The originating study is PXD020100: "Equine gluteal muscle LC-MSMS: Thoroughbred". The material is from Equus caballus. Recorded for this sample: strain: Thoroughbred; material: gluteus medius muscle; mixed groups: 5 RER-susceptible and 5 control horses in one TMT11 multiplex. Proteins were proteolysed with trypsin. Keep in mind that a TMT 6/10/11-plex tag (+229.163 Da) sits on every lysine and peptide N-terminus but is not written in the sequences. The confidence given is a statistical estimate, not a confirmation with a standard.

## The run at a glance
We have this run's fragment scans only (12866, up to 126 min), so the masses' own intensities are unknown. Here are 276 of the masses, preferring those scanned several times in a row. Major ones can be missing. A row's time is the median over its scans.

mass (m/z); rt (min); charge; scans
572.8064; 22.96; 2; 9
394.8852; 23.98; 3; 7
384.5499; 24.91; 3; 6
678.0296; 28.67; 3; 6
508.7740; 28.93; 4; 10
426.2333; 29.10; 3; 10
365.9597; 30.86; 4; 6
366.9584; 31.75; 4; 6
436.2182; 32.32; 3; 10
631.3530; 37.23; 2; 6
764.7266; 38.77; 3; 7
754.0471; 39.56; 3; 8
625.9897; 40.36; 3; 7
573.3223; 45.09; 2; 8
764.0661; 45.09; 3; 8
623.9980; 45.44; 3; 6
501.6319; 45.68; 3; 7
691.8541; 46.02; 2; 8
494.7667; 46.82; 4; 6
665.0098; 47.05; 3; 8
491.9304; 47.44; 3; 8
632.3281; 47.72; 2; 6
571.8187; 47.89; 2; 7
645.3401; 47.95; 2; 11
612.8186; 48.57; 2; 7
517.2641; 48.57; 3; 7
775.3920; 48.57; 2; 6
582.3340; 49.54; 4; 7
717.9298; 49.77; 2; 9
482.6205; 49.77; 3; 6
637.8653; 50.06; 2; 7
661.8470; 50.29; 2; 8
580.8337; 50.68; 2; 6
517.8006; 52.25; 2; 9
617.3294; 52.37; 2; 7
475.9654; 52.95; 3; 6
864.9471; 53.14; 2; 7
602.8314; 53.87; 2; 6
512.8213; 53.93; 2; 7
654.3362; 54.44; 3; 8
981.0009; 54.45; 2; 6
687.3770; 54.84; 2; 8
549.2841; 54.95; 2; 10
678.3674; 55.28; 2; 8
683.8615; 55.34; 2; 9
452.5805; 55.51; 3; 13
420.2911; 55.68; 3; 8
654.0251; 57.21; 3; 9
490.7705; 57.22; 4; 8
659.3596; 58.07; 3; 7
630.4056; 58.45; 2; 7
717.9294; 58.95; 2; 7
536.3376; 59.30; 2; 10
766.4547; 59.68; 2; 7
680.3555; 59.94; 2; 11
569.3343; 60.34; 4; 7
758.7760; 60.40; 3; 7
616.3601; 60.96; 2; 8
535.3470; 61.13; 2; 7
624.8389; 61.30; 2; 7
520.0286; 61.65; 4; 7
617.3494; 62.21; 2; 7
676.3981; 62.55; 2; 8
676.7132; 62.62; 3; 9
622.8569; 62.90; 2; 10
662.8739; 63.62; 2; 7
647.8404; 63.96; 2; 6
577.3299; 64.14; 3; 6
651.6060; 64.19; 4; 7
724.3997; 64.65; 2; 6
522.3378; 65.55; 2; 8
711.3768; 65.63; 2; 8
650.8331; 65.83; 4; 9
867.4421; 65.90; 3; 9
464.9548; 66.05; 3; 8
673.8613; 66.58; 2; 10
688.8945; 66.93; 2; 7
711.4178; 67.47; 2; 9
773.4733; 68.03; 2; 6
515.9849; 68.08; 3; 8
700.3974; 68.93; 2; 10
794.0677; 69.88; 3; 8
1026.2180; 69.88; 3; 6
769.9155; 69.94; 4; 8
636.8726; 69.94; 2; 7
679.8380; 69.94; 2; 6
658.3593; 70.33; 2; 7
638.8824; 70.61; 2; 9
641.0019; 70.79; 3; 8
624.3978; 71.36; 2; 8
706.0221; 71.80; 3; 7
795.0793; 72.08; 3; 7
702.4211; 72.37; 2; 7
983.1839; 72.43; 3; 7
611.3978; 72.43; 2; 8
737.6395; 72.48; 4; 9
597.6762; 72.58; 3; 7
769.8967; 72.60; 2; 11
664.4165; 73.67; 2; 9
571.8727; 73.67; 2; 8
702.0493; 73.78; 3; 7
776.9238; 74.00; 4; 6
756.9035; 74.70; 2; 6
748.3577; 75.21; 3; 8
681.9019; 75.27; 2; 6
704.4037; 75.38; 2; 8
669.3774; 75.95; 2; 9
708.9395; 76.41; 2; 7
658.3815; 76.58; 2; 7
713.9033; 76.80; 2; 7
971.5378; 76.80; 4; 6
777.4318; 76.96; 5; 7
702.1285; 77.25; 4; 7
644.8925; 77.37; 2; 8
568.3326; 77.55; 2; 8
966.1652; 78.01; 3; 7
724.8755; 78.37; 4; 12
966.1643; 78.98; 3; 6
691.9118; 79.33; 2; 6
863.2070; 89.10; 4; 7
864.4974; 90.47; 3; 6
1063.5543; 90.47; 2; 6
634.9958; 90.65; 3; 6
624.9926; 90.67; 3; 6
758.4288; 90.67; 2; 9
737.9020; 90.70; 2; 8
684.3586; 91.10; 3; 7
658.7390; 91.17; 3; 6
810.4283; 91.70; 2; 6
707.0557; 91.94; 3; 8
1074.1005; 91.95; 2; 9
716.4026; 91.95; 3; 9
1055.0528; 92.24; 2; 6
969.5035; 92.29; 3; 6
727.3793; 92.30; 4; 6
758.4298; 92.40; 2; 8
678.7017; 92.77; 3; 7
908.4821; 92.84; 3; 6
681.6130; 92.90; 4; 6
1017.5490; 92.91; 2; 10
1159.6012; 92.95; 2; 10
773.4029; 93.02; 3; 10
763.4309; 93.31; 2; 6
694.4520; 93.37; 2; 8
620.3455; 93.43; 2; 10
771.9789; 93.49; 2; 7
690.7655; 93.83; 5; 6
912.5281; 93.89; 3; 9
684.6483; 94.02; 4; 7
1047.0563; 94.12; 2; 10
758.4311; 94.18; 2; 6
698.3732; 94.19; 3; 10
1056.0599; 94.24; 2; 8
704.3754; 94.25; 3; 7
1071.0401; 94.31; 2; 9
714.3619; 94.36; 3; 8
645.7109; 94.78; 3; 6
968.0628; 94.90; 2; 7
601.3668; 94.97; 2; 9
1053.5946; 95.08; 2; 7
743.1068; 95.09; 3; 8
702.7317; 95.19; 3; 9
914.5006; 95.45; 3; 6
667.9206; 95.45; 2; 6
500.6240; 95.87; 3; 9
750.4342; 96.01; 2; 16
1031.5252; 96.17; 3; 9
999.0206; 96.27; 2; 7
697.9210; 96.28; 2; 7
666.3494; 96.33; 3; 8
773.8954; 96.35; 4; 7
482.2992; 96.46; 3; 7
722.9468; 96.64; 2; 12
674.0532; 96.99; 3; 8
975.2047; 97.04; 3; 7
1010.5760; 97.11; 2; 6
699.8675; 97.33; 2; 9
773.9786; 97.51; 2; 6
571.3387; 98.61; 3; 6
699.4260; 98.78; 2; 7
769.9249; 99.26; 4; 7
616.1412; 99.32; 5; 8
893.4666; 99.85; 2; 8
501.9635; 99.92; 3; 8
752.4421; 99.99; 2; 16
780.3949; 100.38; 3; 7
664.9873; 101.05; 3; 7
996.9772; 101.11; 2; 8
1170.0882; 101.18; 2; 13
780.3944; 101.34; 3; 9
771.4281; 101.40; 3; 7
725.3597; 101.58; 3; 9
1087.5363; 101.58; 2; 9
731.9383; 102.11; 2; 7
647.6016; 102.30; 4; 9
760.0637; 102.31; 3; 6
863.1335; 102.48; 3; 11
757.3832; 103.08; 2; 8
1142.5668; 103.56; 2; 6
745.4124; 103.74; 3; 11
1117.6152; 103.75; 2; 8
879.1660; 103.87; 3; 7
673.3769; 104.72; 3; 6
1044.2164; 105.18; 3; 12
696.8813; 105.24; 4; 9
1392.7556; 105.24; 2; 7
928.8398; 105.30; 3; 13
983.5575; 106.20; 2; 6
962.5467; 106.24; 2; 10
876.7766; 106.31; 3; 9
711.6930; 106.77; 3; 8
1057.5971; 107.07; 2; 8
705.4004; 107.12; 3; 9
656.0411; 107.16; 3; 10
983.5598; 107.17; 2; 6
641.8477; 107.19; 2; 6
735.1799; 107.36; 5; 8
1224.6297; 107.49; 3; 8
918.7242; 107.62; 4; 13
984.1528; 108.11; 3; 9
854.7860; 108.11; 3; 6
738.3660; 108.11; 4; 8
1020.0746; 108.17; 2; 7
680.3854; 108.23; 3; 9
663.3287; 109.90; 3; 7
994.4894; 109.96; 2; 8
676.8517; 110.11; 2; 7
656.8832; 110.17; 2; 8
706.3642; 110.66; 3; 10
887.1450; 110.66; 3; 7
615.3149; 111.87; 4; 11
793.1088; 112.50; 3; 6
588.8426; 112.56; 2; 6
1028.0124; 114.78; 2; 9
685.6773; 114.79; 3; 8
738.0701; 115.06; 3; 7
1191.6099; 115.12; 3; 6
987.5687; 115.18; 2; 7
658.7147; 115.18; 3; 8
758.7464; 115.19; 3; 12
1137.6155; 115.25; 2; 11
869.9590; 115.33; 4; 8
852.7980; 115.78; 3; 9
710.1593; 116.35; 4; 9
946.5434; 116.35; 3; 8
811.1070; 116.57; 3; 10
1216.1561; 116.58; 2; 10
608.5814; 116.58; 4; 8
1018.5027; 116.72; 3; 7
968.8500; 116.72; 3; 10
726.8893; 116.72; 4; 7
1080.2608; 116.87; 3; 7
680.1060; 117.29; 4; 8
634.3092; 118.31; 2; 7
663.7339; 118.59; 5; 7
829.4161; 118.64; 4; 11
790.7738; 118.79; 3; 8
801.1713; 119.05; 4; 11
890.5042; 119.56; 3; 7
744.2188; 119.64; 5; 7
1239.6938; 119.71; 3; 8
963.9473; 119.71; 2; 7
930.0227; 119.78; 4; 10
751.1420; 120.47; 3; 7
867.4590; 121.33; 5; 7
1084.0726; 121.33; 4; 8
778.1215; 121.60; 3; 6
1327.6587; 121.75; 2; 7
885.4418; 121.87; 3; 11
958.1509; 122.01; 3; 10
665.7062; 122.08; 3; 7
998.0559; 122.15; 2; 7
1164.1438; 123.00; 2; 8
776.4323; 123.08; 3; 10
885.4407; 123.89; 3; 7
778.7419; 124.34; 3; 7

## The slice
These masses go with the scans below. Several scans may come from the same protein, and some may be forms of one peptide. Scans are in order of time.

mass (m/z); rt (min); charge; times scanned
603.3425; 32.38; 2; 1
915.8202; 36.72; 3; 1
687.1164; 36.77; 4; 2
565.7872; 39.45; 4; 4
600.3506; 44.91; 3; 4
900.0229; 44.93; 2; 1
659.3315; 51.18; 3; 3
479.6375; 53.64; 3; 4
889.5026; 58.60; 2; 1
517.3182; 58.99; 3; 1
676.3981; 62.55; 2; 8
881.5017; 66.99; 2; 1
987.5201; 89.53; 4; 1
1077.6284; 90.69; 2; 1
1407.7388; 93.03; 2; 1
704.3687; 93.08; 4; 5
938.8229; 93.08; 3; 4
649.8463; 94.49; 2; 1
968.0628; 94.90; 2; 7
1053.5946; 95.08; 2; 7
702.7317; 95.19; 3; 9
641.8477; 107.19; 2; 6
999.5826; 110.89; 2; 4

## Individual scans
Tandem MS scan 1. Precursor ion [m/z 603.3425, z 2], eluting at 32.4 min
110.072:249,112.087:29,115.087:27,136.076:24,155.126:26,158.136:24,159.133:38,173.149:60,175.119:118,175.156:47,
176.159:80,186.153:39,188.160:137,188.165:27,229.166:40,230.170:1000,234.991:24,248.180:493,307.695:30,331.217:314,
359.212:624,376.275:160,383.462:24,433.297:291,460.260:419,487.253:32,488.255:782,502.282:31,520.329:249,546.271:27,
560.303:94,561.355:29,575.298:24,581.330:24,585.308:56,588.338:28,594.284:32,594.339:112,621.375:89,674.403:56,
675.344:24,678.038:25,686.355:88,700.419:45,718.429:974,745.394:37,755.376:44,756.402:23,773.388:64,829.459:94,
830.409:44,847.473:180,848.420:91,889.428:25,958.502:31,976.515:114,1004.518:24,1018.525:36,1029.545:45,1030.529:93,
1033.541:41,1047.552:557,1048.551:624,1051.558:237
Likeliest peptide: EEPTSGK
Estimated probability: 99%
Labelled peaks: 376.28 [y1 +K], 433.30 [y2 +G], 520.33 [y3 +S], 621.38 [y4 +T], 718.43 [y5 +P], 847.47 [y6 +E], 359.21 [b1 +E], 488.26 [b2 +E], 585.31 [b3 +P], 686.36 [b4 +T], 773.39 [b5 +S], 830.41 [b6 +G], 700.42 [y5-H2O], 829.46 [y6-H2O], 755.38 [b5-H2O], 331.22 [a1], 460.26 [a2], 745.39 [a5], 594.34 [parent-H2O(2+)], 230.17 [cleaved tag]

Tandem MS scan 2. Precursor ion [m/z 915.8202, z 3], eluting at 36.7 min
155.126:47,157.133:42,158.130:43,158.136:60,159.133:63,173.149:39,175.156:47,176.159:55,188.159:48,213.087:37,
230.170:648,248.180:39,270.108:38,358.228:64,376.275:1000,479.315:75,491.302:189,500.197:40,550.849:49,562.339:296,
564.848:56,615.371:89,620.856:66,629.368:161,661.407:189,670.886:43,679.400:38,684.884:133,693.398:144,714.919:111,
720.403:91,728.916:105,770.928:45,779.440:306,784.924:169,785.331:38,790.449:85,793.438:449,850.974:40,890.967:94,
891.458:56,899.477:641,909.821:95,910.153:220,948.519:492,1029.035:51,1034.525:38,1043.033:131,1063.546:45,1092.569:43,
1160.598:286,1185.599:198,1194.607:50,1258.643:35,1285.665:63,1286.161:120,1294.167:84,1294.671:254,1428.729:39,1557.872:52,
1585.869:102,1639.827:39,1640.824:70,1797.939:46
Likeliest peptide: QKQREEQAEPDGTEVADK
Estimated probability: 99%
Labelled peaks: 376.28 [y1 +K], 491.30 [y2 +D], 562.34 [y3 +A], 661.41 [y4 +V], 790.45 [y5 +E], 948.52 [y7 +GT], 1063.55 [y8 +D], 1160.60 [y9 +P], 358.23 [b1 +Q], 564.85 [b5(2+)], 629.37 [b6(2+) +E], 693.40 [b7(2+) +Q], 728.92 [b8(2+) +A], 1585.87 [b9 +E], 793.44 [b9(2+)], 1797.94 [b11 +PD], 899.48 [b11(2+)], 1043.03 [b14(2+) +GTE], 1092.57 [b15(2+) +V], 1185.60 [b17(2+) +AD], 620.86 [b6-NH3(2+)], 684.88 [b7-NH3(2+)], 720.40 [b8-NH3(2+)], 784.92 [b9-NH3(2+)], 890.97 [b11-NH3(2+)], 1034.53 [b14-NH3(2+)], 1557.87 [a9], 909.82 [parent-H2O(3+)], 910.15 [parent-NH3(3+)], 213.09 [int. PD], 270.11 [int. PDG], 500.20 [int. PDGTE], 230.17 [cleaved tag]

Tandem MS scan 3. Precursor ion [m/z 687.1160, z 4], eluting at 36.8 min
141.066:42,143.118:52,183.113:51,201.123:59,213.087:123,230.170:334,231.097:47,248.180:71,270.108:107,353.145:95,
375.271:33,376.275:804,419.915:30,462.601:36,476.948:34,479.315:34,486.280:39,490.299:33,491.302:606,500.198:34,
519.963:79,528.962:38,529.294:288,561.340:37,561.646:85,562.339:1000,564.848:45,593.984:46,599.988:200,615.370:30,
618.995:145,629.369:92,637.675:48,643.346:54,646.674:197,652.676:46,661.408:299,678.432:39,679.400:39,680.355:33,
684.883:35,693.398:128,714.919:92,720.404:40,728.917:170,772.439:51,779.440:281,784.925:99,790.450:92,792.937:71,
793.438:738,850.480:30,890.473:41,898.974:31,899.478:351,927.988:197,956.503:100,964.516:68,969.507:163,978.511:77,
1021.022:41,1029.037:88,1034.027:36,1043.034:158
Same neutral mass as scan 2, at another charge and at about the same time. Recurring here: scan 2's b9(2+), b11(2+), b14(2+), y1, y2, y3, y4 and y5.
Likeliest peptide: QKQREEQAEPDGTEVADK
Estimated probability: 99%
Labelled peaks: 376.28 [y1 +K], 491.30 [y2 +D], 562.34 [y3 +A], 661.41 [y4 +V], 790.45 [y5 +E], 564.85 [b5(2+)], 629.37 [b6(2+) +E], 419.92 [b6(3+)], 693.40 [b7(2+) +Q], 462.60 [b7(3+)], 728.92 [b8(2+) +A], 486.28 [b8(3+)], 793.44 [b9(2+) +E], 529.29 [b9(3+)], 561.65 [b10(3+) +P], 899.48 [b11(2+) +D], 599.99 [b11(3+)], 927.99 [b12(2+) +G], 619.00 [b12(3+)], 978.51 [b13(2+) +T], 652.68 [b13(3+)], 1043.03 [b14(2+) +E], 772.44 [y5-H2O], 684.88 [b7-NH3(2+)], 720.40 [b8-NH3(2+)], 784.93 [b9-NH3(2+)], 890.47 [b11-H2O(2+)], 969.51 [b13-H2O(2+)], 1034.03 [b14-H2O(2+)], 213.09 [int. PD], 231.10 [int. TE], 270.11 [int. PDG], 500.20 [int. PDGTE], 230.17 [cleaved tag]

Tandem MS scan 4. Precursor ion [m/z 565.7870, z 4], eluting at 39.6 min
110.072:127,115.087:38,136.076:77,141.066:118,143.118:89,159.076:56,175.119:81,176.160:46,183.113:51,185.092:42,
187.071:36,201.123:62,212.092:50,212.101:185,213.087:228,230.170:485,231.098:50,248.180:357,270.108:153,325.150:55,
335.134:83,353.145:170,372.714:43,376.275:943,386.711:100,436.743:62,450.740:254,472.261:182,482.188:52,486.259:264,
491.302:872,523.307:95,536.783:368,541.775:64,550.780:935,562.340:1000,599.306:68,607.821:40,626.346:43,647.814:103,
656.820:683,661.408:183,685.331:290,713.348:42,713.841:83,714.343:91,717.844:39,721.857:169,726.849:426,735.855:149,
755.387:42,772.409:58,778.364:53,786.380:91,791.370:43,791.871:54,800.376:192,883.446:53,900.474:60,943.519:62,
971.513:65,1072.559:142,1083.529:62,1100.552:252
Compared with scan 3, this peptide measures about 485.32 Da lighter. The peaks in common include scan 3's y1, y2, y3 and y4. Moved by the same mass, divided by the ion's charge: that scan's b6(2+) to 386.71 (b4(2+) here), b7(2+) to 450.74 (b5(2+) here), b8(2+) to 486.26 (b6(2+) here), b9(2+) to 550.78 (b7(2+) here), b11(2+) to 656.82 (b9(2+) here).
Likeliest peptide: QREEQAEPDGTEVADK
Estimated probability: 99%
Labelled peaks: 376.28 [y1 +K], 491.30 [y2 +D], 562.34 [y3 +A], 661.41 [y4 +V], 772.41 [b4], 386.71 [b4(2+)], 900.47 [b5 +Q], 450.74 [b5(2+)], 971.51 [b6 +A], 486.26 [b6(2+)], 1100.55 [b7 +E], 550.78 [b7(2+)], 599.31 [b8(2+) +P], 656.82 [b9(2+) +D], 685.33 [b10(2+) +G], 735.86 [b11(2+) +T], 800.38 [b12(2+) +E], 626.35 [b3-NH3], 755.39 [b4-NH3], 883.45 [b5-NH3], 1083.53 [b7-NH3], 541.78 [b7-H2O(2+)], 647.81 [b9-H2O(2+)], 726.85 [b11-H2O(2+)], 791.37 [b12-H2O(2+)], 943.52 [a6], 1072.56 [a7], 141.07 [int. GT-H2O], 159.08 [int. GT], 185.09 [int. PD-CO], 187.07 [int. AD], 213.09 [int. PD], 231.10 [int. TE], 270.11 [int. PDG], 230.17 [cleaved tag], 791.87 [b12-H2O(2+) isotope]

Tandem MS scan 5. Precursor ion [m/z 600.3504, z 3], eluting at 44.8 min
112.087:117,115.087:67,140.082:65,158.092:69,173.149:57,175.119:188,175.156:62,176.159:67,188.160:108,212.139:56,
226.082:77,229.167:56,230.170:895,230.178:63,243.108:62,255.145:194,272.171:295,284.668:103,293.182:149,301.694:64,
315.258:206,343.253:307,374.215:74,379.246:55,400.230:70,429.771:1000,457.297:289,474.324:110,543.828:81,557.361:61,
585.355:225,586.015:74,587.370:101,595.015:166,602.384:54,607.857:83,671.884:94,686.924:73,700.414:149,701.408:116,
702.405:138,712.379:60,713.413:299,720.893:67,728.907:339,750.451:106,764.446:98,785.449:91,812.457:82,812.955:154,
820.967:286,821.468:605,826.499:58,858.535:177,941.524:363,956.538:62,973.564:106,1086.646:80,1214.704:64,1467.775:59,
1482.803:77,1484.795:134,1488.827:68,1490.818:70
Likeliest peptide: INQQLDTKQPR
Estimated probability: 99%
Labelled peaks: 175.12 [y1 +R], 272.17 [y2 +P], 400.23 [y3 +Q], 379.25 [y4(2+) +K], 858.54 [y5 +T], 429.77 [y5(2+)], 973.56 [y6 +D], 1086.65 [y7 +L], 543.83 [y7(2+)], 1214.70 [y8 +Q], 607.86 [y8(2+)], 671.88 [y9(2+) +Q], 728.91 [y10(2+) +N], 343.25 [b1 +I], 457.30 [b2 +N], 585.36 [b3 +Q], 713.41 [b4 +Q], 826.50 [b5 +L], 941.52 [b6 +D], 700.41 [b8(2+) +TK], 764.45 [b9(2+) +Q], 158.09 [y1-NH3], 255.15 [y2-NH3], 956.54 [y6-NH3], 315.26 [a1], 557.36 [a3], 243.11 [int. NQ], 587.37 [int. TKQ], 112.09 [R-NH3 immonium], 230.17 [cleaved tag]

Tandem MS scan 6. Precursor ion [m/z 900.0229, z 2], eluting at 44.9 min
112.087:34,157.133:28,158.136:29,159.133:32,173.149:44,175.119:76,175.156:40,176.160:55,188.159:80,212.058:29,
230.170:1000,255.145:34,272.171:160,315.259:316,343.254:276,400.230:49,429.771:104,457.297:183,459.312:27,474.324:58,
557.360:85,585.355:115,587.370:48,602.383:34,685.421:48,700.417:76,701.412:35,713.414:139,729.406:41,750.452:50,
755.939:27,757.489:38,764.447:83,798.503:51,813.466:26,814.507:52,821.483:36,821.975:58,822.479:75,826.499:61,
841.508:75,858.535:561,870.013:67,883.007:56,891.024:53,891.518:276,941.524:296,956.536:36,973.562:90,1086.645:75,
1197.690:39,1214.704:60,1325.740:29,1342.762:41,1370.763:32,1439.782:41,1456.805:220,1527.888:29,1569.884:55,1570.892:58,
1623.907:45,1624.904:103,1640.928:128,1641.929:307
The same neutral mass as scan 5, in a different charge state and at about the same time. Shared peaks include that scan's y1, y2, y3, y5, y5(2+), y6, y7 and y8.
Likeliest peptide: INQQLDTKQPR
Estimated probability: 99%
Labelled peaks: 175.12 [y1 +R], 272.17 [y2 +P], 400.23 [y3 +Q], 757.49 [y4 +K], 858.54 [y5 +T], 429.77 [y5(2+)], 973.56 [y6 +D], 1086.65 [y7 +L], 1214.70 [y8 +Q], 1342.76 [y9 +Q], 1456.81 [y10 +N], 343.25 [b1 +I], 457.30 [b2 +N], 585.36 [b3 +Q], 713.41 [b4 +Q], 826.50 [b5 +L], 941.52 [b6 +D], 700.42 [b8(2+) +TK], 1527.89 [b9 +Q], 764.45 [b9(2+)], 255.15 [y2-NH3], 841.51 [y5-NH3], 956.54 [y6-NH3], 1325.74 [y9-NH3], 1439.78 [y10-NH3], 755.94 [b9-NH3(2+)], 315.26 [a1], 557.36 [a3], 685.42 [a4], 798.50 [a5], 891.02 [parent-H2O(2+)], 891.52 [parent-NH3(2+)], 459.31 [int. TK], 587.37 [int. TKQ], 112.09 [R-NH3 immonium], 230.17 [cleaved tag]

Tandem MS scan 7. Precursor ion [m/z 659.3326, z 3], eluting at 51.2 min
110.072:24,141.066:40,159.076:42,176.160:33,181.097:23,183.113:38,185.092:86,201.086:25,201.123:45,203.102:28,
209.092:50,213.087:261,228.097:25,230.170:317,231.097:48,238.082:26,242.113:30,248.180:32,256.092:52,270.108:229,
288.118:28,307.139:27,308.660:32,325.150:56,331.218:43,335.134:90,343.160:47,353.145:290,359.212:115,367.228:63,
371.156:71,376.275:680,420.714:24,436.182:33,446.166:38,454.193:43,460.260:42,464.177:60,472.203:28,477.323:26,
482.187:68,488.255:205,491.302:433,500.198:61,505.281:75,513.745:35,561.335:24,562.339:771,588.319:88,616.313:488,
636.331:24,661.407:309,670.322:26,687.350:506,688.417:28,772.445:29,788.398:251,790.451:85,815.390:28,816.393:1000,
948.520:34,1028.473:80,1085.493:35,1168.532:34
Compared with scan 4, this peptide measures about 284.14 Da lighter. Recurring here: scan 4's y1, y2, y3 and y4. Moved by the same mass: scan 4's b4 to 488.26 (b2 here), b7 to 816.39 (b5 here).
Likeliest peptide: EEQAEPDGTEVADK
Estimated probability: 99%
Labelled peaks: 376.28 [y1 +K], 491.30 [y2 +D], 562.34 [y3 +A], 661.41 [y4 +V], 790.45 [y5 +E], 948.52 [y7 +GT], 359.21 [b1 +E], 488.26 [b2 +E], 616.31 [b3 +Q], 687.35 [b4 +A], 816.39 [b5 +E], 1028.47 [b7 +PD], 1085.49 [b8 +G], 772.45 [y5-H2O], 670.32 [b4-NH3], 1168.53 [b9-H2O], 331.22 [a1], 460.26 [a2], 588.32 [a3], 788.40 [a5], 141.07 [int. GT-H2O], 159.08 [int. GT], 185.09 [int. PD-CO], 201.09 [int. AE], 203.10 [int. TE-CO], 213.09 [int. PD], 231.10 [int. TE], 270.11 [int. PDG], 288.12 [int. GTE], 371.16 [int. PDGT], 500.20 [int. PDGTE], 230.17 [cleaved tag]

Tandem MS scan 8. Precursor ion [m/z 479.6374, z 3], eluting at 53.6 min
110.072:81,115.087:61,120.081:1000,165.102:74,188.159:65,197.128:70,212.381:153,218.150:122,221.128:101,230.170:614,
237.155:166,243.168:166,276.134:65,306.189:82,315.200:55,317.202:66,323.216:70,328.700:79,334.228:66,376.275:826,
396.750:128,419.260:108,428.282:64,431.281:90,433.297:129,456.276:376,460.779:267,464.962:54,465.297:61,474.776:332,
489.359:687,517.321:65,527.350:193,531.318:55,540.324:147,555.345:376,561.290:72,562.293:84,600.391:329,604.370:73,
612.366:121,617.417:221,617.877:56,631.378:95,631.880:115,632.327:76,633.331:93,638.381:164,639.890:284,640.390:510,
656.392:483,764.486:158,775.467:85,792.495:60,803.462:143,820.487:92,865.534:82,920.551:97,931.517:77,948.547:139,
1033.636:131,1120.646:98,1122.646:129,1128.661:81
Likeliest peptide: SRVTFQLK
Estimated probability: 99%
Labelled peaks: 376.28 [y1 +K], 489.36 [y2 +L], 617.42 [y3 +Q], 764.49 [y4 +F], 865.53 [y5 +T], 317.20 [b1 +S], 237.16 [b2(2+) +R], 820.49 [b5 +VTF], 948.55 [b6 +Q], 474.78 [b6(2+)], 531.32 [b7(2+) +L], 600.39 [y3-NH3], 456.28 [b2-NH3], 555.35 [b3-NH3], 656.39 [b4-NH3], 328.70 [b4-NH3(2+)], 803.46 [b5-NH3], 931.52 [b6-NH3], 792.50 [a5], 920.55 [a6], 276.13 [int. FQ], 120.08 [F immonium], 230.17 [cleaved tag]

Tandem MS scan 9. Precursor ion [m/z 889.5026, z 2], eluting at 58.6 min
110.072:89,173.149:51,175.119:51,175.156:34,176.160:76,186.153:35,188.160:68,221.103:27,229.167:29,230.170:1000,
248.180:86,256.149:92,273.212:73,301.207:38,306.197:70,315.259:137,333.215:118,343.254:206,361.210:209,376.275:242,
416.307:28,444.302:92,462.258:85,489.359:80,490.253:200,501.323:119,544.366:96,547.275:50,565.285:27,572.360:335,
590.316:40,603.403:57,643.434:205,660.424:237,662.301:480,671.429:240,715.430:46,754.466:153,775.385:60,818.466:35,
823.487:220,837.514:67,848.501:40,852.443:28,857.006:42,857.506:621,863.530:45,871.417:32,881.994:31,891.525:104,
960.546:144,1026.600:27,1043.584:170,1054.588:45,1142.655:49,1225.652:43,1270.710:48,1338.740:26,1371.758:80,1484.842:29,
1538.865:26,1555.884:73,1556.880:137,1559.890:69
Likeliest peptide: LTGAVM[Oxidation]HYGNLK
Estimated probability: 99%
Labelled peaks: 376.28 [y1 +K], 489.36 [y2 +L], 603.40 [y3 +N], 660.42 [y4 +G], 823.49 [y5 +Y], 960.55 [y6 +H], 343.25 [b1 +L], 444.30 [b2 +T], 501.32 [b3 +G], 572.36 [b4 +A], 671.43 [b5 +V], 818.47 [b6 +M[Oxidation]], 1043.58 [y7-CH4SO], 1142.66 [y8-CH4SO], 1270.71 [y10-CH4SO], 1371.76 [y11-CH4SO], 754.47 [b6-CH4SO], 891.53 [b7-CH4SO], 1054.59 [b8-CH4SO], 1225.65 [b10-CH4SO], 1338.74 [b11-CH4SO], 315.26 [a1], 416.31 [a2], 544.37 [a4], 643.43 [a5], 857.51 [parent-CH4SO(2+)], 110.07 [H immonium], 230.17 [cleaved tag]

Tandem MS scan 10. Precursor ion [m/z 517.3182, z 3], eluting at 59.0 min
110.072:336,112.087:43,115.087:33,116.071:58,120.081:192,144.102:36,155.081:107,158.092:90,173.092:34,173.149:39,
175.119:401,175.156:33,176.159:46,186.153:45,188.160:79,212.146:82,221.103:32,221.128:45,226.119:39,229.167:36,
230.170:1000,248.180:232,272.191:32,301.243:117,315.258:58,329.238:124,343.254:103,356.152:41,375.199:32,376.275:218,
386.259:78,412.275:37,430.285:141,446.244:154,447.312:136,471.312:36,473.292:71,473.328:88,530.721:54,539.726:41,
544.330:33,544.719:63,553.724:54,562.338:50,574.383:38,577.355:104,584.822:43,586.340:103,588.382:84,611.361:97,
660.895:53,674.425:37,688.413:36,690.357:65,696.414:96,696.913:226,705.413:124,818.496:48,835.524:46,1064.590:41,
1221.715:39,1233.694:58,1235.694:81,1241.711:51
Likeliest peptide: VTFQLKAER
Estimated probability: 99%
Labelled peaks: 175.12 [y1 +R], 375.20 [y3 +AE], 1221.72 [y8], 611.36 [y8(2+)], 329.24 [b1 +V], 430.29 [b2 +T], 577.36 [b3 +F], 705.41 [b4 +Q], 818.50 [b5 +L], 588.38 [b6(2+) +K], 158.09 [y1-NH3], 412.28 [b2-H2O], 301.24 [a1], 112.09 [R-NH3 immonium], 120.08 [F immonium], 230.17 [cleaved tag]

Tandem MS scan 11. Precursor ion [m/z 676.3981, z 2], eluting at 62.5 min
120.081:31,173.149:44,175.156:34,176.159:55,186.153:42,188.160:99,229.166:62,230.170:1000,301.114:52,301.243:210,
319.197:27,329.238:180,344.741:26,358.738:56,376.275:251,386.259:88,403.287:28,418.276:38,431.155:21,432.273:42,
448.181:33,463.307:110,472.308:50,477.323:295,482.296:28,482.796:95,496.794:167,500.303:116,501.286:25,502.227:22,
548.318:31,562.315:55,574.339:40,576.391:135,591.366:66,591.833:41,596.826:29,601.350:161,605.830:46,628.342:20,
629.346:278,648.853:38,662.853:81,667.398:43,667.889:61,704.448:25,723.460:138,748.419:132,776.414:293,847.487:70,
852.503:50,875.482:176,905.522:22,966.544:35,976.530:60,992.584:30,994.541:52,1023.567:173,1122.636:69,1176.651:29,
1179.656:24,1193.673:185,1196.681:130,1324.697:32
Likeliest peptide: VGNEFVTK
Estimated probability: 99%
Labelled peaks: 376.28 [y1 +K], 477.32 [y2 +T], 576.39 [y3 +V], 723.46 [y4 +F], 852.50 [y5 +E], 966.54 [y6 +N], 1023.57 [y7 +G], 329.24 [b1 +V], 386.26 [b2 +G], 500.30 [b3 +N], 629.35 [b4 +E], 776.41 [b5 +F], 875.48 [b6 +V], 976.53 [b7 +T], 482.30 [b3-H2O], 301.24 [a1], 472.31 [a3], 601.35 [a4], 748.42 [a5], 847.49 [a6], 667.40 [parent-H2O(2+)], 667.89 [parent-NH3(2+)], 301.11 [int. GNE], 448.18 [int. GNEF], 120.08 [F immonium], 230.17 [cleaved tag]
Probably mixed in: KEFEMSNLQSK [z=3] - 463.31 [y2], 591.37 [y3], 704.45 [y4], 905.52 [y6], 992.58 [b4], 1324.70 [b7]

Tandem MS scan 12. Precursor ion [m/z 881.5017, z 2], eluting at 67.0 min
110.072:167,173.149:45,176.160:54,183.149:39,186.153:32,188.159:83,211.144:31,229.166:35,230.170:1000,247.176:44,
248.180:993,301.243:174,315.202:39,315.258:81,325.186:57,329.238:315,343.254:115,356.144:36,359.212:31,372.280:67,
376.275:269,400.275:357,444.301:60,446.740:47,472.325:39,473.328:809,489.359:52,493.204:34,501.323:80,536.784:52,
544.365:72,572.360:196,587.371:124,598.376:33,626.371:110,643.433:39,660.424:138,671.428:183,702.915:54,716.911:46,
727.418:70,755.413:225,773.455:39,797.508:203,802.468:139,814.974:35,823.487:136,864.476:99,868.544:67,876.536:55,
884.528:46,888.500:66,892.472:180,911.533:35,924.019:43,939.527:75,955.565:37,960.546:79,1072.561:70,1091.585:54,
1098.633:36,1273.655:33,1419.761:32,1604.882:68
Compared with scan 9, this peptide measures about 16.00 Da lighter. Recurring here: scan 9's b3, b4, b5, y1, y2, y4, y5 and y6. Moved by the same mass: scan 9's b6 to 802.47.
Likeliest peptide: LTGAVMHYGNLK
Estimated probability: 99%
Labelled peaks: 376.28 [y1 +K], 489.36 [y2 +L], 660.42 [y4 +GN], 823.49 [y5 +Y], 960.55 [y6 +H], 1091.59 [y7 +M], 1419.76 [y11], 343.25 [b1 +L], 444.30 [b2 +T], 501.32 [b3 +G], 572.36 [b4 +A], 671.43 [b5 +V], 802.47 [b6 +M], 939.53 [b7 +H], 1273.66 [b10 +YGN], 315.26 [a1], 473.33 [a3], 544.37 [a4], 643.43 [a5], 911.53 [a7], 110.07 [H immonium], 230.17 [cleaved tag]

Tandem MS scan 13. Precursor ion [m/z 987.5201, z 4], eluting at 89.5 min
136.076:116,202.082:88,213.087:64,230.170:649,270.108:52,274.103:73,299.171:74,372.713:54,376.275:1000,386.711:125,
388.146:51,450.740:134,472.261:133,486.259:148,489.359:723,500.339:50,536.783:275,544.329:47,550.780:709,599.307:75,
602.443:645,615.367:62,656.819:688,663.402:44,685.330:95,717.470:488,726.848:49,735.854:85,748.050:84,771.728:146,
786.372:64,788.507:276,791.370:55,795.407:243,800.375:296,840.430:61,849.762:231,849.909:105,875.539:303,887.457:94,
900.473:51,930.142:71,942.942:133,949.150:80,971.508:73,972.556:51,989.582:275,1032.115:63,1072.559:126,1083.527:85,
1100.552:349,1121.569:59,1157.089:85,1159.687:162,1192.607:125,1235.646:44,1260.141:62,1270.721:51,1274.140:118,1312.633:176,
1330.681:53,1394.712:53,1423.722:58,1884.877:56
Compared with scan 4, the neutral mass is about 1686.93 Da heavier. Shared peaks include that scan's b7, b7(2+), b8(2+), b9(2+), b10(2+), b11(2+), b12(2+) and y1.
Likeliest peptide: QREEQAEPDGTEVADKAAYLQGLNSADLLK
Estimated probability: 95%
Labelled peaks: 376.28 [y1 +K], 489.36 [y2 +L], 602.44 [y3 +L], 717.47 [y4 +D], 788.51 [y5 +A], 875.54 [y6 +S], 989.58 [y7 +N], 1159.69 [y9 +GL], 1032.12 [y15(2+)], 386.71 [b4(2+)], 900.47 [b5 +Q], 450.74 [b5(2+)], 971.51 [b6 +A], 486.26 [b6(2+)], 1100.55 [b7 +E], 550.78 [b7(2+)], 599.31 [b8(2+) +P], 1312.63 [b9 +D], 656.82 [b9(2+)], 685.33 [b10(2+) +G], 735.85 [b11(2+) +T], 800.38 [b12(2+) +E], 849.91 [b13(2+) +V], 1884.88 [b15 +AD], 942.94 [b15(2+)], 1121.57 [b16(2+) +K], 748.05 [b16(3+)], 1157.09 [b17(2+) +A], 771.73 [b17(3+)], 1192.61 [b18(2+) +A], 795.41 [b18(3+)], 1274.14 [b19(2+) +Y], 849.76 [b19(3+)], 1330.68 [b20(2+) +L], 887.46 [b20(3+)], 1394.71 [b21(2+) +Q], 930.14 [b21(3+)], 949.15 [b22(3+) +G], 972.56 [y7-NH3], 1270.72 [y10-NH3], 1083.53 [b7-NH3], 726.85 [b11-H2O(2+)], 791.37 [b12-H2O(2+)], 1072.56 [a7], 202.08 [int. NS], 213.09 [int. PD], 270.11 [int. PDG], 274.10 [int. DGT], 299.17 [int. LQG], 388.15 [int. NSAD], 500.34 [int. KAA], 544.33 [int. ADK], 615.37 [int. ADKA], 663.40 [int. KAAY], 136.08 [Y immonium], 230.17 [cleaved tag]

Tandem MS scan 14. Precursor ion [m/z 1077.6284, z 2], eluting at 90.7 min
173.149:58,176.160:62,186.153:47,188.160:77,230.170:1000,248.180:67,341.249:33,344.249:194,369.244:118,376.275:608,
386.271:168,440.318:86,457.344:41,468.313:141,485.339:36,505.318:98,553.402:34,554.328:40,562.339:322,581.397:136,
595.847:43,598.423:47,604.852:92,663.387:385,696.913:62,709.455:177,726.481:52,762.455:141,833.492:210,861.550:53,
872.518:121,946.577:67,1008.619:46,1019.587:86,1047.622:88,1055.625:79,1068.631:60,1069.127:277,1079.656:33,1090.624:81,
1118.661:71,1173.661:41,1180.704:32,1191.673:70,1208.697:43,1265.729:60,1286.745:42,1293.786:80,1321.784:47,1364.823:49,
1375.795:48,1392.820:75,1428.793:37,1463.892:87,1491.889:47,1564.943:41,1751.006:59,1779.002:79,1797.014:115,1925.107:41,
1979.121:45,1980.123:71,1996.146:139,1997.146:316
Likeliest peptide: RVIQYFATIAVTGEK
Estimated probability: 99%
Labelled peaks: 376.28 [y1 +K], 505.32 [y2 +E], 562.34 [y3 +G], 663.39 [y4 +T], 762.46 [y5 +V], 833.49 [y6 +A], 946.58 [y7 +I], 1047.62 [y8 +T], 1118.66 [y9 +A], 1265.73 [y10 +F], 1428.79 [y11 +Y], 386.27 [b1 +R], 485.34 [b2 +V], 598.42 [b3 +I], 726.48 [b4 +Q], 554.33 [b7(2+) +YFA], 1208.70 [b8 +T], 604.85 [b8(2+)], 1321.78 [b9 +I], 1392.82 [b10 +A], 696.91 [b10(2+)], 1491.89 [b11 +V], 1779.00 [b14 +TGE], 1751.01 [y14-H2O], 468.31 [b2-NH3], 581.40 [b3-NH3], 709.46 [b4-NH3], 872.52 [b5-NH3], 1019.59 [b6-NH3], 1090.62 [b7-NH3], 1191.67 [b8-NH3], 595.85 [b8-H2O(2+)], 1375.80 [b10-NH3], 457.34 [a2], 1180.70 [a8], 1293.79 [a9], 1364.82 [a10], 1463.89 [a11], 1068.63 [parent-H2O(2+)], 1069.13 [parent-NH3(2+)], 230.17 [cleaved tag]

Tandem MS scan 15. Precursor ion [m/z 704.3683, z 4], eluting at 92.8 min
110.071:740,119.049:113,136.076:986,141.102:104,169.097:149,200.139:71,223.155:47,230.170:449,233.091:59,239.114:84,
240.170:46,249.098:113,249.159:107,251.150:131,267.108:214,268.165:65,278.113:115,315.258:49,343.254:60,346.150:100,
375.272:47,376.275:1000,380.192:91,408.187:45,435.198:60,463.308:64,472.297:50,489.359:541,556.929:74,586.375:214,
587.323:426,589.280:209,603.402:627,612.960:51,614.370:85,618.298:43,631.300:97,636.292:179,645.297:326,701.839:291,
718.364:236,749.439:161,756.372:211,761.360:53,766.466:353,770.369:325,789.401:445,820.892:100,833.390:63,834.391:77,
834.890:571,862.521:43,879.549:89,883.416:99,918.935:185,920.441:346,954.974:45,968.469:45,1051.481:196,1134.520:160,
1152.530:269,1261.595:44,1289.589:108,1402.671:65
Likeliest peptide: IEDMAMMTHLHEPAVLYNLK
Estimated probability: 99%
Labelled peaks: 376.28 [y1 +K], 489.36 [y2 +L], 603.40 [y3 +N], 766.47 [y4 +Y], 879.55 [y5 +L], 343.25 [b1 +I], 472.30 [b2 +E], 587.32 [b3 +D], 718.36 [b4 +M], 789.40 [b5 +A], 920.44 [b6 +M], 1051.48 [b7 +M], 1152.53 [b8 +T], 1289.59 [b9 +H], 645.30 [b9(2+)], 1402.67 [b10 +L], 701.84 [b10(2+)], 770.37 [b11(2+) +H], 834.89 [b12(2+) +E], 556.93 [b12(3+)], 883.42 [b13(2+) +P], 589.28 [b13(3+)], 918.94 [b14(2+) +A], 612.96 [b14(3+)], 968.47 [b15(2+) +V], 586.38 [y3-NH3], 749.44 [y4-NH3], 862.52 [y5-NH3], 1134.52 [b8-H2O], 636.29 [b9-H2O(2+)], 761.36 [b11-H2O(2+)], 315.26 [a1], 1261.60 [a9], 141.10 [int. PA-CO], 169.10 [int. PA], 223.16 [int. HL-CO], 239.11 [int. TH], 249.10 [int. HE-H2O], 251.15 [int. HL], 267.11 [int. HE], 268.17 [int. PAV], 278.11 [int. YN], 380.19 [int. LHE], 435.20 [int. HEPA], 110.07 [H immonium], 136.08 [Y immonium], 230.17 [cleaved tag]

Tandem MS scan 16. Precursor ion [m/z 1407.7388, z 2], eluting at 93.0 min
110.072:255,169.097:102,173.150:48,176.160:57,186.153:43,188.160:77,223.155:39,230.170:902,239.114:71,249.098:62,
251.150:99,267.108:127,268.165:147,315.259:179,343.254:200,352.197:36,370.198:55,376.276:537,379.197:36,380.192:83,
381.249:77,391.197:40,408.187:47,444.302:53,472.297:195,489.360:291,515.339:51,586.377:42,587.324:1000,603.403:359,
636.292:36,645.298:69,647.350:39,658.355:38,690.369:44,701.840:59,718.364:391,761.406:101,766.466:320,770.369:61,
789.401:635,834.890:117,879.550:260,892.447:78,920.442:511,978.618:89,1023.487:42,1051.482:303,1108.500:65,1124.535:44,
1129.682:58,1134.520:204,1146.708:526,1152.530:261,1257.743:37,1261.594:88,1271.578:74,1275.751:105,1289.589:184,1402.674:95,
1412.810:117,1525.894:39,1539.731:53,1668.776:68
The same neutral mass as scan 15, in a different charge state and at about the same time. Recurring here: scan 15's b10(2+), b11(2+), b12(2+), y1, y2, y3, y4 and y5.
Likeliest peptide: IEDMAMMTHLHEPAVLYNLK
Estimated probability: 99%
Labelled peaks: 376.28 [y1 +K], 489.36 [y2 +L], 603.40 [y3 +N], 766.47 [y4 +Y], 879.55 [y5 +L], 978.62 [y6 +V], 1146.71 [y8 +PA], 1275.75 [y9 +E], 1412.81 [y10 +H], 1525.89 [y11 +L], 343.25 [b1 +I], 472.30 [b2 +E], 587.32 [b3 +D], 718.36 [b4 +M], 789.40 [b5 +A], 920.44 [b6 +M], 1051.48 [b7 +M], 1152.53 [b8 +T], 1289.59 [b9 +H], 1402.67 [b10 +L], 701.84 [b10(2+)], 1539.73 [b11 +H], 770.37 [b11(2+)], 1668.78 [b12 +E], 834.89 [b12(2+)], 586.38 [y3-NH3], 1129.68 [y8-NH3], 1257.74 [y9-H2O], 1134.52 [b8-H2O], 1271.58 [b9-H2O], 315.26 [a1], 444.30 [a2], 690.37 [a4], 761.41 [a5], 892.45 [a6], 1023.49 [a7], 1124.54 [a8], 1261.59 [a9], 169.10 [int. PA], 223.16 [int. HL-CO], 239.11 [int. TH], 249.10 [int. HE-H2O], 251.15 [int. HL], 267.11 [int. HE], 268.17 [int. PAV], 352.20 [int. THL], 380.19 [int. LHE], 381.25 [int. PAVL], 391.20 [int. LYN], 658.36 [int. PAVLYN], 110.07 [H immonium], 230.17 [cleaved tag]

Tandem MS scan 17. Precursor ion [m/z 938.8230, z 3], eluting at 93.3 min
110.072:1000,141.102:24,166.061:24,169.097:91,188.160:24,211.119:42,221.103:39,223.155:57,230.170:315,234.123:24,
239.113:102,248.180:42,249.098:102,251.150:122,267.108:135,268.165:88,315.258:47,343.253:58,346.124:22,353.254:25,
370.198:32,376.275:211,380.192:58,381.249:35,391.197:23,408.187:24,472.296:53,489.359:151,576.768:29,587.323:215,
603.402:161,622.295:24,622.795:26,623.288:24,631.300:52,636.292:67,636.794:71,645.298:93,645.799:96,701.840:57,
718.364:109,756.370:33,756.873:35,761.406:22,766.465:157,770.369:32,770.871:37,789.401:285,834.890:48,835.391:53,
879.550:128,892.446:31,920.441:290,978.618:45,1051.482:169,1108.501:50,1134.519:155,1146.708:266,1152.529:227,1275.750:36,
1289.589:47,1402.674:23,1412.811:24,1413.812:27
Same neutral mass as scan 15, in a different charge state and at about the same time. Recurring here: scan 15's b10(2+), b11(2+), b12(2+), y1, y2, y3, y4 and y5.
Likeliest peptide: IEDMAMMTHLHEPAVLYNLK
Estimated probability: 99%
Labelled peaks: 376.28 [y1 +K], 489.36 [y2 +L], 603.40 [y3 +N], 766.47 [y4 +Y], 879.55 [y5 +L], 978.62 [y6 +V], 1146.71 [y8 +PA], 1275.75 [y9 +E], 1412.81 [y10 +H], 343.25 [b1 +I], 472.30 [b2 +E], 587.32 [b3 +D], 718.36 [b4 +M], 789.40 [b5 +A], 920.44 [b6 +M], 1051.48 [b7 +M], 1152.53 [b8 +T], 1289.59 [b9 +H], 645.30 [b9(2+)], 1402.67 [b10 +L], 701.84 [b10(2+)], 770.37 [b11(2+) +H], 834.89 [b12(2+) +E], 1134.52 [b8-H2O], 636.29 [b9-H2O(2+)], 315.26 [a1], 761.41 [a5], 892.45 [a6], 141.10 [int. PA-CO], 169.10 [int. PA], 211.12 [int. TH-CO], 221.10 [int. TH-H2O], 223.16 [int. HL-CO], 239.11 [int. TH], 249.10 [int. HE-H2O], 251.15 [int. HL], 267.11 [int. HE], 268.17 [int. PAV], 380.19 [int. LHE], 381.25 [int. PAVL], 391.20 [int. LYN], 110.07 [H immonium], 230.17 [cleaved tag], 636.79 [b9-H2O(2+) isotope], 645.80 [b9(2+) isotope], 770.87 [b11(2+) isotope], 835.39 [b12(2+) isotope], 1413.81 [y10 isotope]

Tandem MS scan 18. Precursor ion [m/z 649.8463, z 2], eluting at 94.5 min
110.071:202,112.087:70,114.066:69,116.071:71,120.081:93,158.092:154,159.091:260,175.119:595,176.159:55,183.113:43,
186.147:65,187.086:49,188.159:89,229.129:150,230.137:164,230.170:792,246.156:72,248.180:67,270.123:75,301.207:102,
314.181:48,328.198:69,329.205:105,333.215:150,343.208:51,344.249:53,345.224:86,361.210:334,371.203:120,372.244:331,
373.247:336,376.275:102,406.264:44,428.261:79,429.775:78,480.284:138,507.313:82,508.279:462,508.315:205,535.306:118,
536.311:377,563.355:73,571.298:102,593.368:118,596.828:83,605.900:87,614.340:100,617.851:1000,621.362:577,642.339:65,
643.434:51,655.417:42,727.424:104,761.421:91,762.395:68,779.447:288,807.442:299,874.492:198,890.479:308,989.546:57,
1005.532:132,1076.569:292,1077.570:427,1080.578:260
Likeliest peptide: MFLWM[Oxidation]VAR
Estimated probability: 99%
Labelled peaks: 175.12 [y1 +R], 246.16 [y2 +A], 345.22 [y3 +V], 361.21 [b1 +M], 508.28 [b2 +F], 621.36 [b3 +L], 807.44 [b4 +W], 158.09 [y1-NH3], 229.13 [y2-NH3], 328.20 [y3-NH3], 428.26 [y4-CH4SO], 614.34 [y5-CH4SO], 727.42 [y6-CH4SO], 874.49 [y7-CH4SO], 890.48 [b5-CH4SO], 989.55 [b6-CH4SO], 333.22 [a1], 480.28 [a2], 593.37 [a3], 779.45 [a4], 617.85 [parent-CH4SO(2+)], 112.09 [R-NH3 immonium], 120.08 [F immonium], 159.09 [W immonium], 230.17 [cleaved tag]

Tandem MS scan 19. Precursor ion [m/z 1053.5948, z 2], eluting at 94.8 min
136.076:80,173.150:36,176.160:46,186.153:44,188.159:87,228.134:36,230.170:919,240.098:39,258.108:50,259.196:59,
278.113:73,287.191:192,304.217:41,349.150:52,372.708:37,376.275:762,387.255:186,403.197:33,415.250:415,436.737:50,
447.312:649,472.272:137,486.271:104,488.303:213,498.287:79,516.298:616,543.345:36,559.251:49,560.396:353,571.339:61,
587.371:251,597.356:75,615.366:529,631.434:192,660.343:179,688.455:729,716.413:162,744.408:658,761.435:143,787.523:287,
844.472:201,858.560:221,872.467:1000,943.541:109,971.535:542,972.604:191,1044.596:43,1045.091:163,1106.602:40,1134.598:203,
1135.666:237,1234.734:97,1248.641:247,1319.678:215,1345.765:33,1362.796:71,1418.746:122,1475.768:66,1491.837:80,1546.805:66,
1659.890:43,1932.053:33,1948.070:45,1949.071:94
Likeliest peptide: GQTVEQVYNAVGALAK
Estimated probability: 99%
Labelled peaks: 376.28 [y1 +K], 447.31 [y2 +A], 560.40 [y3 +L], 631.43 [y4 +A], 688.46 [y5 +G], 787.52 [y6 +V], 858.56 [y7 +A], 972.60 [y8 +N], 1135.67 [y9 +Y], 1234.73 [y10 +V], 1362.80 [y11 +Q], 1491.84 [y12 +E], 287.19 [b1 +G], 415.25 [b2 +Q], 516.30 [b3 +T], 615.37 [b4 +V], 744.41 [b5 +E], 872.47 [b6 +Q], 971.54 [b7 +V], 1134.60 [b8 +Y], 1248.64 [b9 +N], 1319.68 [b10 +A], 1418.75 [b11 +V], 1475.77 [b12 +G], 1546.81 [b13 +A], 1659.89 [b14 +L], 1345.77 [y11-NH3], 498.29 [b3-H2O], 597.36 [b4-H2O], 259.20 [a1], 387.26 [a2], 488.30 [a3], 587.37 [a4], 716.41 [a5], 844.47 [a6], 943.54 [a7], 1106.60 [a8], 1044.60 [parent-H2O(2+)], 1045.09 [parent-NH3(2+)], 228.13 [int. QV], 240.10 [int. EQ-H2O], 258.11 [int. EQ], 278.11 [int. YN], 349.15 [int. YNA], 136.08 [Y immonium], 230.17 [cleaved tag]

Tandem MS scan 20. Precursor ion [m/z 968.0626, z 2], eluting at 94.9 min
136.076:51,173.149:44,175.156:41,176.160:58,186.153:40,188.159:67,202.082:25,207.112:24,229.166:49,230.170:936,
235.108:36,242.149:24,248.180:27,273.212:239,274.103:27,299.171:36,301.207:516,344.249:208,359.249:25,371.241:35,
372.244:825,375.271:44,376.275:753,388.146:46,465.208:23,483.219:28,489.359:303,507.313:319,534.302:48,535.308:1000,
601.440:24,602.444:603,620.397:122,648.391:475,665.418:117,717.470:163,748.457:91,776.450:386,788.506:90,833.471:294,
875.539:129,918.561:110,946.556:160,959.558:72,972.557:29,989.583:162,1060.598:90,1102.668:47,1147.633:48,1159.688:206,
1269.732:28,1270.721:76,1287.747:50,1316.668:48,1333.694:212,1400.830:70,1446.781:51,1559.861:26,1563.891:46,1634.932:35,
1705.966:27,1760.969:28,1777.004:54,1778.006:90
Relative to scan 13, this peptide measures about 2011.94 Da lighter. Recurring here: that scan's y1, y2, y3, y4, y5, y6, y7 and y9.
Likeliest peptide: AAYLQGLNSADLLK
Estimated probability: 99%
Labelled peaks: 376.28 [y1 +K], 489.36 [y2 +L], 602.44 [y3 +L], 717.47 [y4 +D], 788.51 [y5 +A], 875.54 [y6 +S], 989.58 [y7 +N], 1102.67 [y8 +L], 1159.69 [y9 +G], 1287.75 [y10 +Q], 1400.83 [y11 +L], 1563.89 [y12 +Y], 1634.93 [y13 +A], 301.21 [b1 +A], 372.24 [b2 +A], 535.31 [b3 +Y], 648.39 [b4 +L], 776.45 [b5 +Q], 833.47 [b6 +G], 946.56 [b7 +L], 1060.60 [b8 +N], 1147.63 [b9 +S], 1333.69 [b11 +AD], 1446.78 [b12 +L], 1559.86 [b13 +L], 359.25 [y1-NH3], 972.56 [y7-NH3], 1269.73 [y10-H2O], 1270.72 [y10-NH3], 1316.67 [b11-NH3], 273.21 [a1], 344.25 [a2], 507.31 [a3], 620.40 [a4], 748.46 [a5], 918.56 [a7], 959.56 [parent-NH3(2+)], 202.08 [int. NS], 207.11 [int. AY-CO], 235.11 [int. AY], 242.15 [int. LQ], 274.10 [int. SAD], 299.17 [int. LQG], 388.15 [int. NSAD], 136.08 [Y immonium], 230.17 [cleaved tag]

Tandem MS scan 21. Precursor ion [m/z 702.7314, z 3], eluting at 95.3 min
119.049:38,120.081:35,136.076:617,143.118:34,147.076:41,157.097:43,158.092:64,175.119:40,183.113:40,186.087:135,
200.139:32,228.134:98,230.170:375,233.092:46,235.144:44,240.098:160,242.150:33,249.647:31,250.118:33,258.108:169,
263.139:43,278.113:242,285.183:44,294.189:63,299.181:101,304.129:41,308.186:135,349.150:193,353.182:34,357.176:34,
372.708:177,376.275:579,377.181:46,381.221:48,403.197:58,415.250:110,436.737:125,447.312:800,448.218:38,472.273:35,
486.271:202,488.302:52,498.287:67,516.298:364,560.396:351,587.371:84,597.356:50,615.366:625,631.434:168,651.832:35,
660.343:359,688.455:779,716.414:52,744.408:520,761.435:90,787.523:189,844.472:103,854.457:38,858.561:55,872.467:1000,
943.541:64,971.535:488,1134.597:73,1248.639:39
Same neutral mass as scan 19, in a different charge state and at about the same time. Shared peaks include that scan's b9, y1, y2, y3, y4, y5, y6 and y7.
Likeliest peptide: GQTVEQVYNAVGALAK
Estimated probability: 99%
Labelled peaks: 376.28 [y1 +K], 447.31 [y2 +A], 560.40 [y3 +L], 631.43 [y4 +A], 688.46 [y5 +G], 787.52 [y6 +V], 858.56 [y7 +A], 415.25 [b2 +GQ], 516.30 [b3 +T], 615.37 [b4 +V], 744.41 [b5 +E], 872.47 [b6 +Q], 971.54 [b7 +V], 1134.60 [b8 +Y], 1248.64 [b9 +N], 498.29 [b3-H2O], 597.36 [b4-H2O], 854.46 [b6-H2O], 488.30 [a3], 587.37 [a4], 716.41 [a5], 844.47 [a6], 943.54 [a7], 157.10 [int. VG], 158.09 [int. NA-CO], 186.09 [int. NA], 200.14 [int. QV-CO], 228.13 [int. QV], 235.14 [int. VY-CO], 240.10 [int. EQ-H2O], 242.15 [int. GAL], 250.12 [int. YN-CO], 258.11 [int. EQ], 263.14 [int. VY], 278.11 [int. YN], 349.15 [int. YNA], 357.18 [int. VEQ], 377.18 [int. VYN], 448.22 [int. VYNA], 136.08 [Y immonium], 230.17 [cleaved tag]

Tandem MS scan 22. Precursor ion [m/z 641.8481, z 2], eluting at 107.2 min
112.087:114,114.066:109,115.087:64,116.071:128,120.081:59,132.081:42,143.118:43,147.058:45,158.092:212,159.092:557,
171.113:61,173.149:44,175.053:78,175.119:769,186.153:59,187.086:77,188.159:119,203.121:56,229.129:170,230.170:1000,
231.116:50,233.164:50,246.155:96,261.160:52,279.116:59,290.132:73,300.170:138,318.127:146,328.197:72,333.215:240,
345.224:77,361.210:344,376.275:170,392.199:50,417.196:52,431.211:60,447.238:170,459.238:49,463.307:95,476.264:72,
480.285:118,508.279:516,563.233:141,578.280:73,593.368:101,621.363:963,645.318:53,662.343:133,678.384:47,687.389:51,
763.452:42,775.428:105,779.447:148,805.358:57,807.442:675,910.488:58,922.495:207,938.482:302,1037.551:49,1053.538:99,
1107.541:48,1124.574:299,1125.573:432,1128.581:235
Against scan 18, the neutral mass is about 16.00 Da lighter. Shared peaks include scan 18's b1, b2, b3, b4, y1, y2 and y3.
Likeliest peptide: MFLWMVAR
Estimated probability: 99%
Labelled peaks: 175.12 [y1 +R], 246.16 [y2 +A], 345.22 [y3 +V], 476.26 [y4 +M], 662.34 [y5 +W], 775.43 [y6 +L], 922.50 [y7 +F], 361.21 [b1 +M], 508.28 [b2 +F], 621.36 [b3 +L], 807.44 [b4 +W], 938.48 [b5 +M], 1037.55 [b6 +V], 158.09 [y1-NH3], 229.13 [y2-NH3], 328.20 [y3-NH3], 459.24 [y4-NH3], 645.32 [y5-NH3], 333.22 [a1], 480.29 [a2], 593.37 [a3], 779.45 [a4], 910.49 [a5], 143.12 [int. VA-CO], 171.11 [int. VA], 203.12 [int. MV-CO], 231.12 [int. MV], 233.16 [int. FL-CO], 261.16 [int. FL], 290.13 [int. WM-CO], 300.17 [int. LW], 318.13 [int. WM], 417.20 [int. WMV], 431.21 [int. LWM], 447.24 [int. FLW], 578.28 [int. FLWM], 112.09 [R-NH3 immonium], 120.08 [F immonium], 159.09 [W immonium], 230.17 [cleaved tag]

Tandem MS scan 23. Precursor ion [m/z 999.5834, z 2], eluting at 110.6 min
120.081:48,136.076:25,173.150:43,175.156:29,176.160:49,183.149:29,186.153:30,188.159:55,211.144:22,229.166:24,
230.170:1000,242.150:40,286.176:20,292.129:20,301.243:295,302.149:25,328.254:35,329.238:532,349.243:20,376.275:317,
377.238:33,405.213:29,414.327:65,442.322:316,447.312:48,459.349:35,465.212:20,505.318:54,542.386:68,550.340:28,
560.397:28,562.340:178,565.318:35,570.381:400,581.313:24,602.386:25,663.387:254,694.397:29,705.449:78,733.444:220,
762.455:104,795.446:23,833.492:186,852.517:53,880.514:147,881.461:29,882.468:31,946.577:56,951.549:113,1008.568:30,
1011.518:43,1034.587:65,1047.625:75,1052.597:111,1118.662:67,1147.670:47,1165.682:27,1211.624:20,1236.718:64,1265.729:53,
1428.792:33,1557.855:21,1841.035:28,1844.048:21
Compared with scan 14, this peptide measures about 156.09 Da lighter. Shared peaks include that scan's y4, y5, y6, y7, y8, y9, y10 and y11. Moved by the same mass: that scan's b3 to 442.32 (b2 here), b4 to 570.38 (b3 here), b8 to 1052.60 (b7 here), b9 to 1165.68 (b8 here), b10 to 1236.72 (b9 here).
Likeliest peptide: VIQYFATIAVTGEK
Estimated probability: 99%
Labelled peaks: 376.28 [y1 +K], 505.32 [y2 +E], 562.34 [y3 +G], 663.39 [y4 +T], 762.46 [y5 +V], 833.49 [y6 +A], 946.58 [y7 +I], 1047.63 [y8 +T], 1118.66 [y9 +A], 1265.73 [y10 +F], 1428.79 [y11 +Y], 329.24 [b1 +V], 442.32 [b2 +I], 570.38 [b3 +Q], 733.44 [b4 +Y], 880.51 [b5 +F], 951.55 [b6 +A], 1052.60 [b7 +T], 1165.68 [b8 +I], 1236.72 [b9 +A], 1034.59 [b7-H2O], 1147.67 [b8-H2O], 301.24 [a1], 414.33 [a2], 542.39 [a3], 705.45 [a4], 852.52 [a5], 242.15 [int. IQ], 286.18 [int. ATI], 292.13 [int. QY], 405.21 [int. IQY], 120.08 [F immonium], 136.08 [Y immonium], 230.17 [cleaved tag]

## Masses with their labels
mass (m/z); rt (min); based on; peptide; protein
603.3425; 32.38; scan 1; EEPTSGK; MYH1
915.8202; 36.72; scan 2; QKQREEQAEPDGTEVADK; MYH1 (or a close relative)
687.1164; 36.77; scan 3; QKQREEQAEPDGTEVADK; MYH1 (or a close relative)
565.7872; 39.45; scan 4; QREEQAEPDGTEVADK; MYH1 (or a close relative)
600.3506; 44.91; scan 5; INQQLDTKQPR; MYH1 (or a close relative)
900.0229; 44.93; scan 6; INQQLDTKQPR; MYH1 (or a close relative)
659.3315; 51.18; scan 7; EEQAEPDGTEVADK; MYH1 (or a close relative)
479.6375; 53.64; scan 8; SRVTFQLK; MYH1 (or a close relative)
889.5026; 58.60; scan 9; LTGAVM[Oxidation]HYGNLK; MYH1 (or a close relative)
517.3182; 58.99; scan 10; VTFQLKAER; MYH1 (or a close relative)
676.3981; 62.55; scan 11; VGNEFVTK; MYH1 (or a close relative)
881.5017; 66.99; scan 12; LTGAVMHYGNLK; MYH1 (or a close relative)
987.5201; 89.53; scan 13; QREEQAEPDGTEVADKAAYLQGLNSADLLK; MYH1 (or a close relative)
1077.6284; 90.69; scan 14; RVIQYFATIAVTGEK; MYH1 (or a close relative)
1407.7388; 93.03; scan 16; IEDMAMMTHLHEPAVLYNLK; MYH1 (or a close relative)
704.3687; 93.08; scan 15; IEDMAMMTHLHEPAVLYNLK; MYH1 (or a close relative)
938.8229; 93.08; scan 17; IEDMAMMTHLHEPAVLYNLK; MYH1 (or a close relative)
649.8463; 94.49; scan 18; MFLWM[Oxidation]VAR; MYH1 (or a close relative)
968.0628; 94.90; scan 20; AAYLQGLNSADLLK; MYH1 (or a close relative)
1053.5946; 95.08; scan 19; GQTVEQVYNAVGALAK; MYH1
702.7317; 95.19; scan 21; GQTVEQVYNAVGALAK; MYH1
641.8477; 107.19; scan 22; MFLWMVAR; MYH1 (or a close relative)
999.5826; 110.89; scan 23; VIQYFATIAVTGEK; MYH1 (or a close relative)

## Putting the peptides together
- Scans 1, 2, 3, 4, 5, 6, 7, 8, 9, 10, 11, 12, 13, 14, 15, 16, 17, 18, 19, 20, 21, 22 and 23: 16 peptides of Myosin-1 (MYH1, Q8MJV0). These scans cover residues 88-107, 191-205, 208-214, 274-284, 355-366, 369-400, 409-432 and 438-456 of its 1938 residues. 14 of the peptides could also come from a close relative.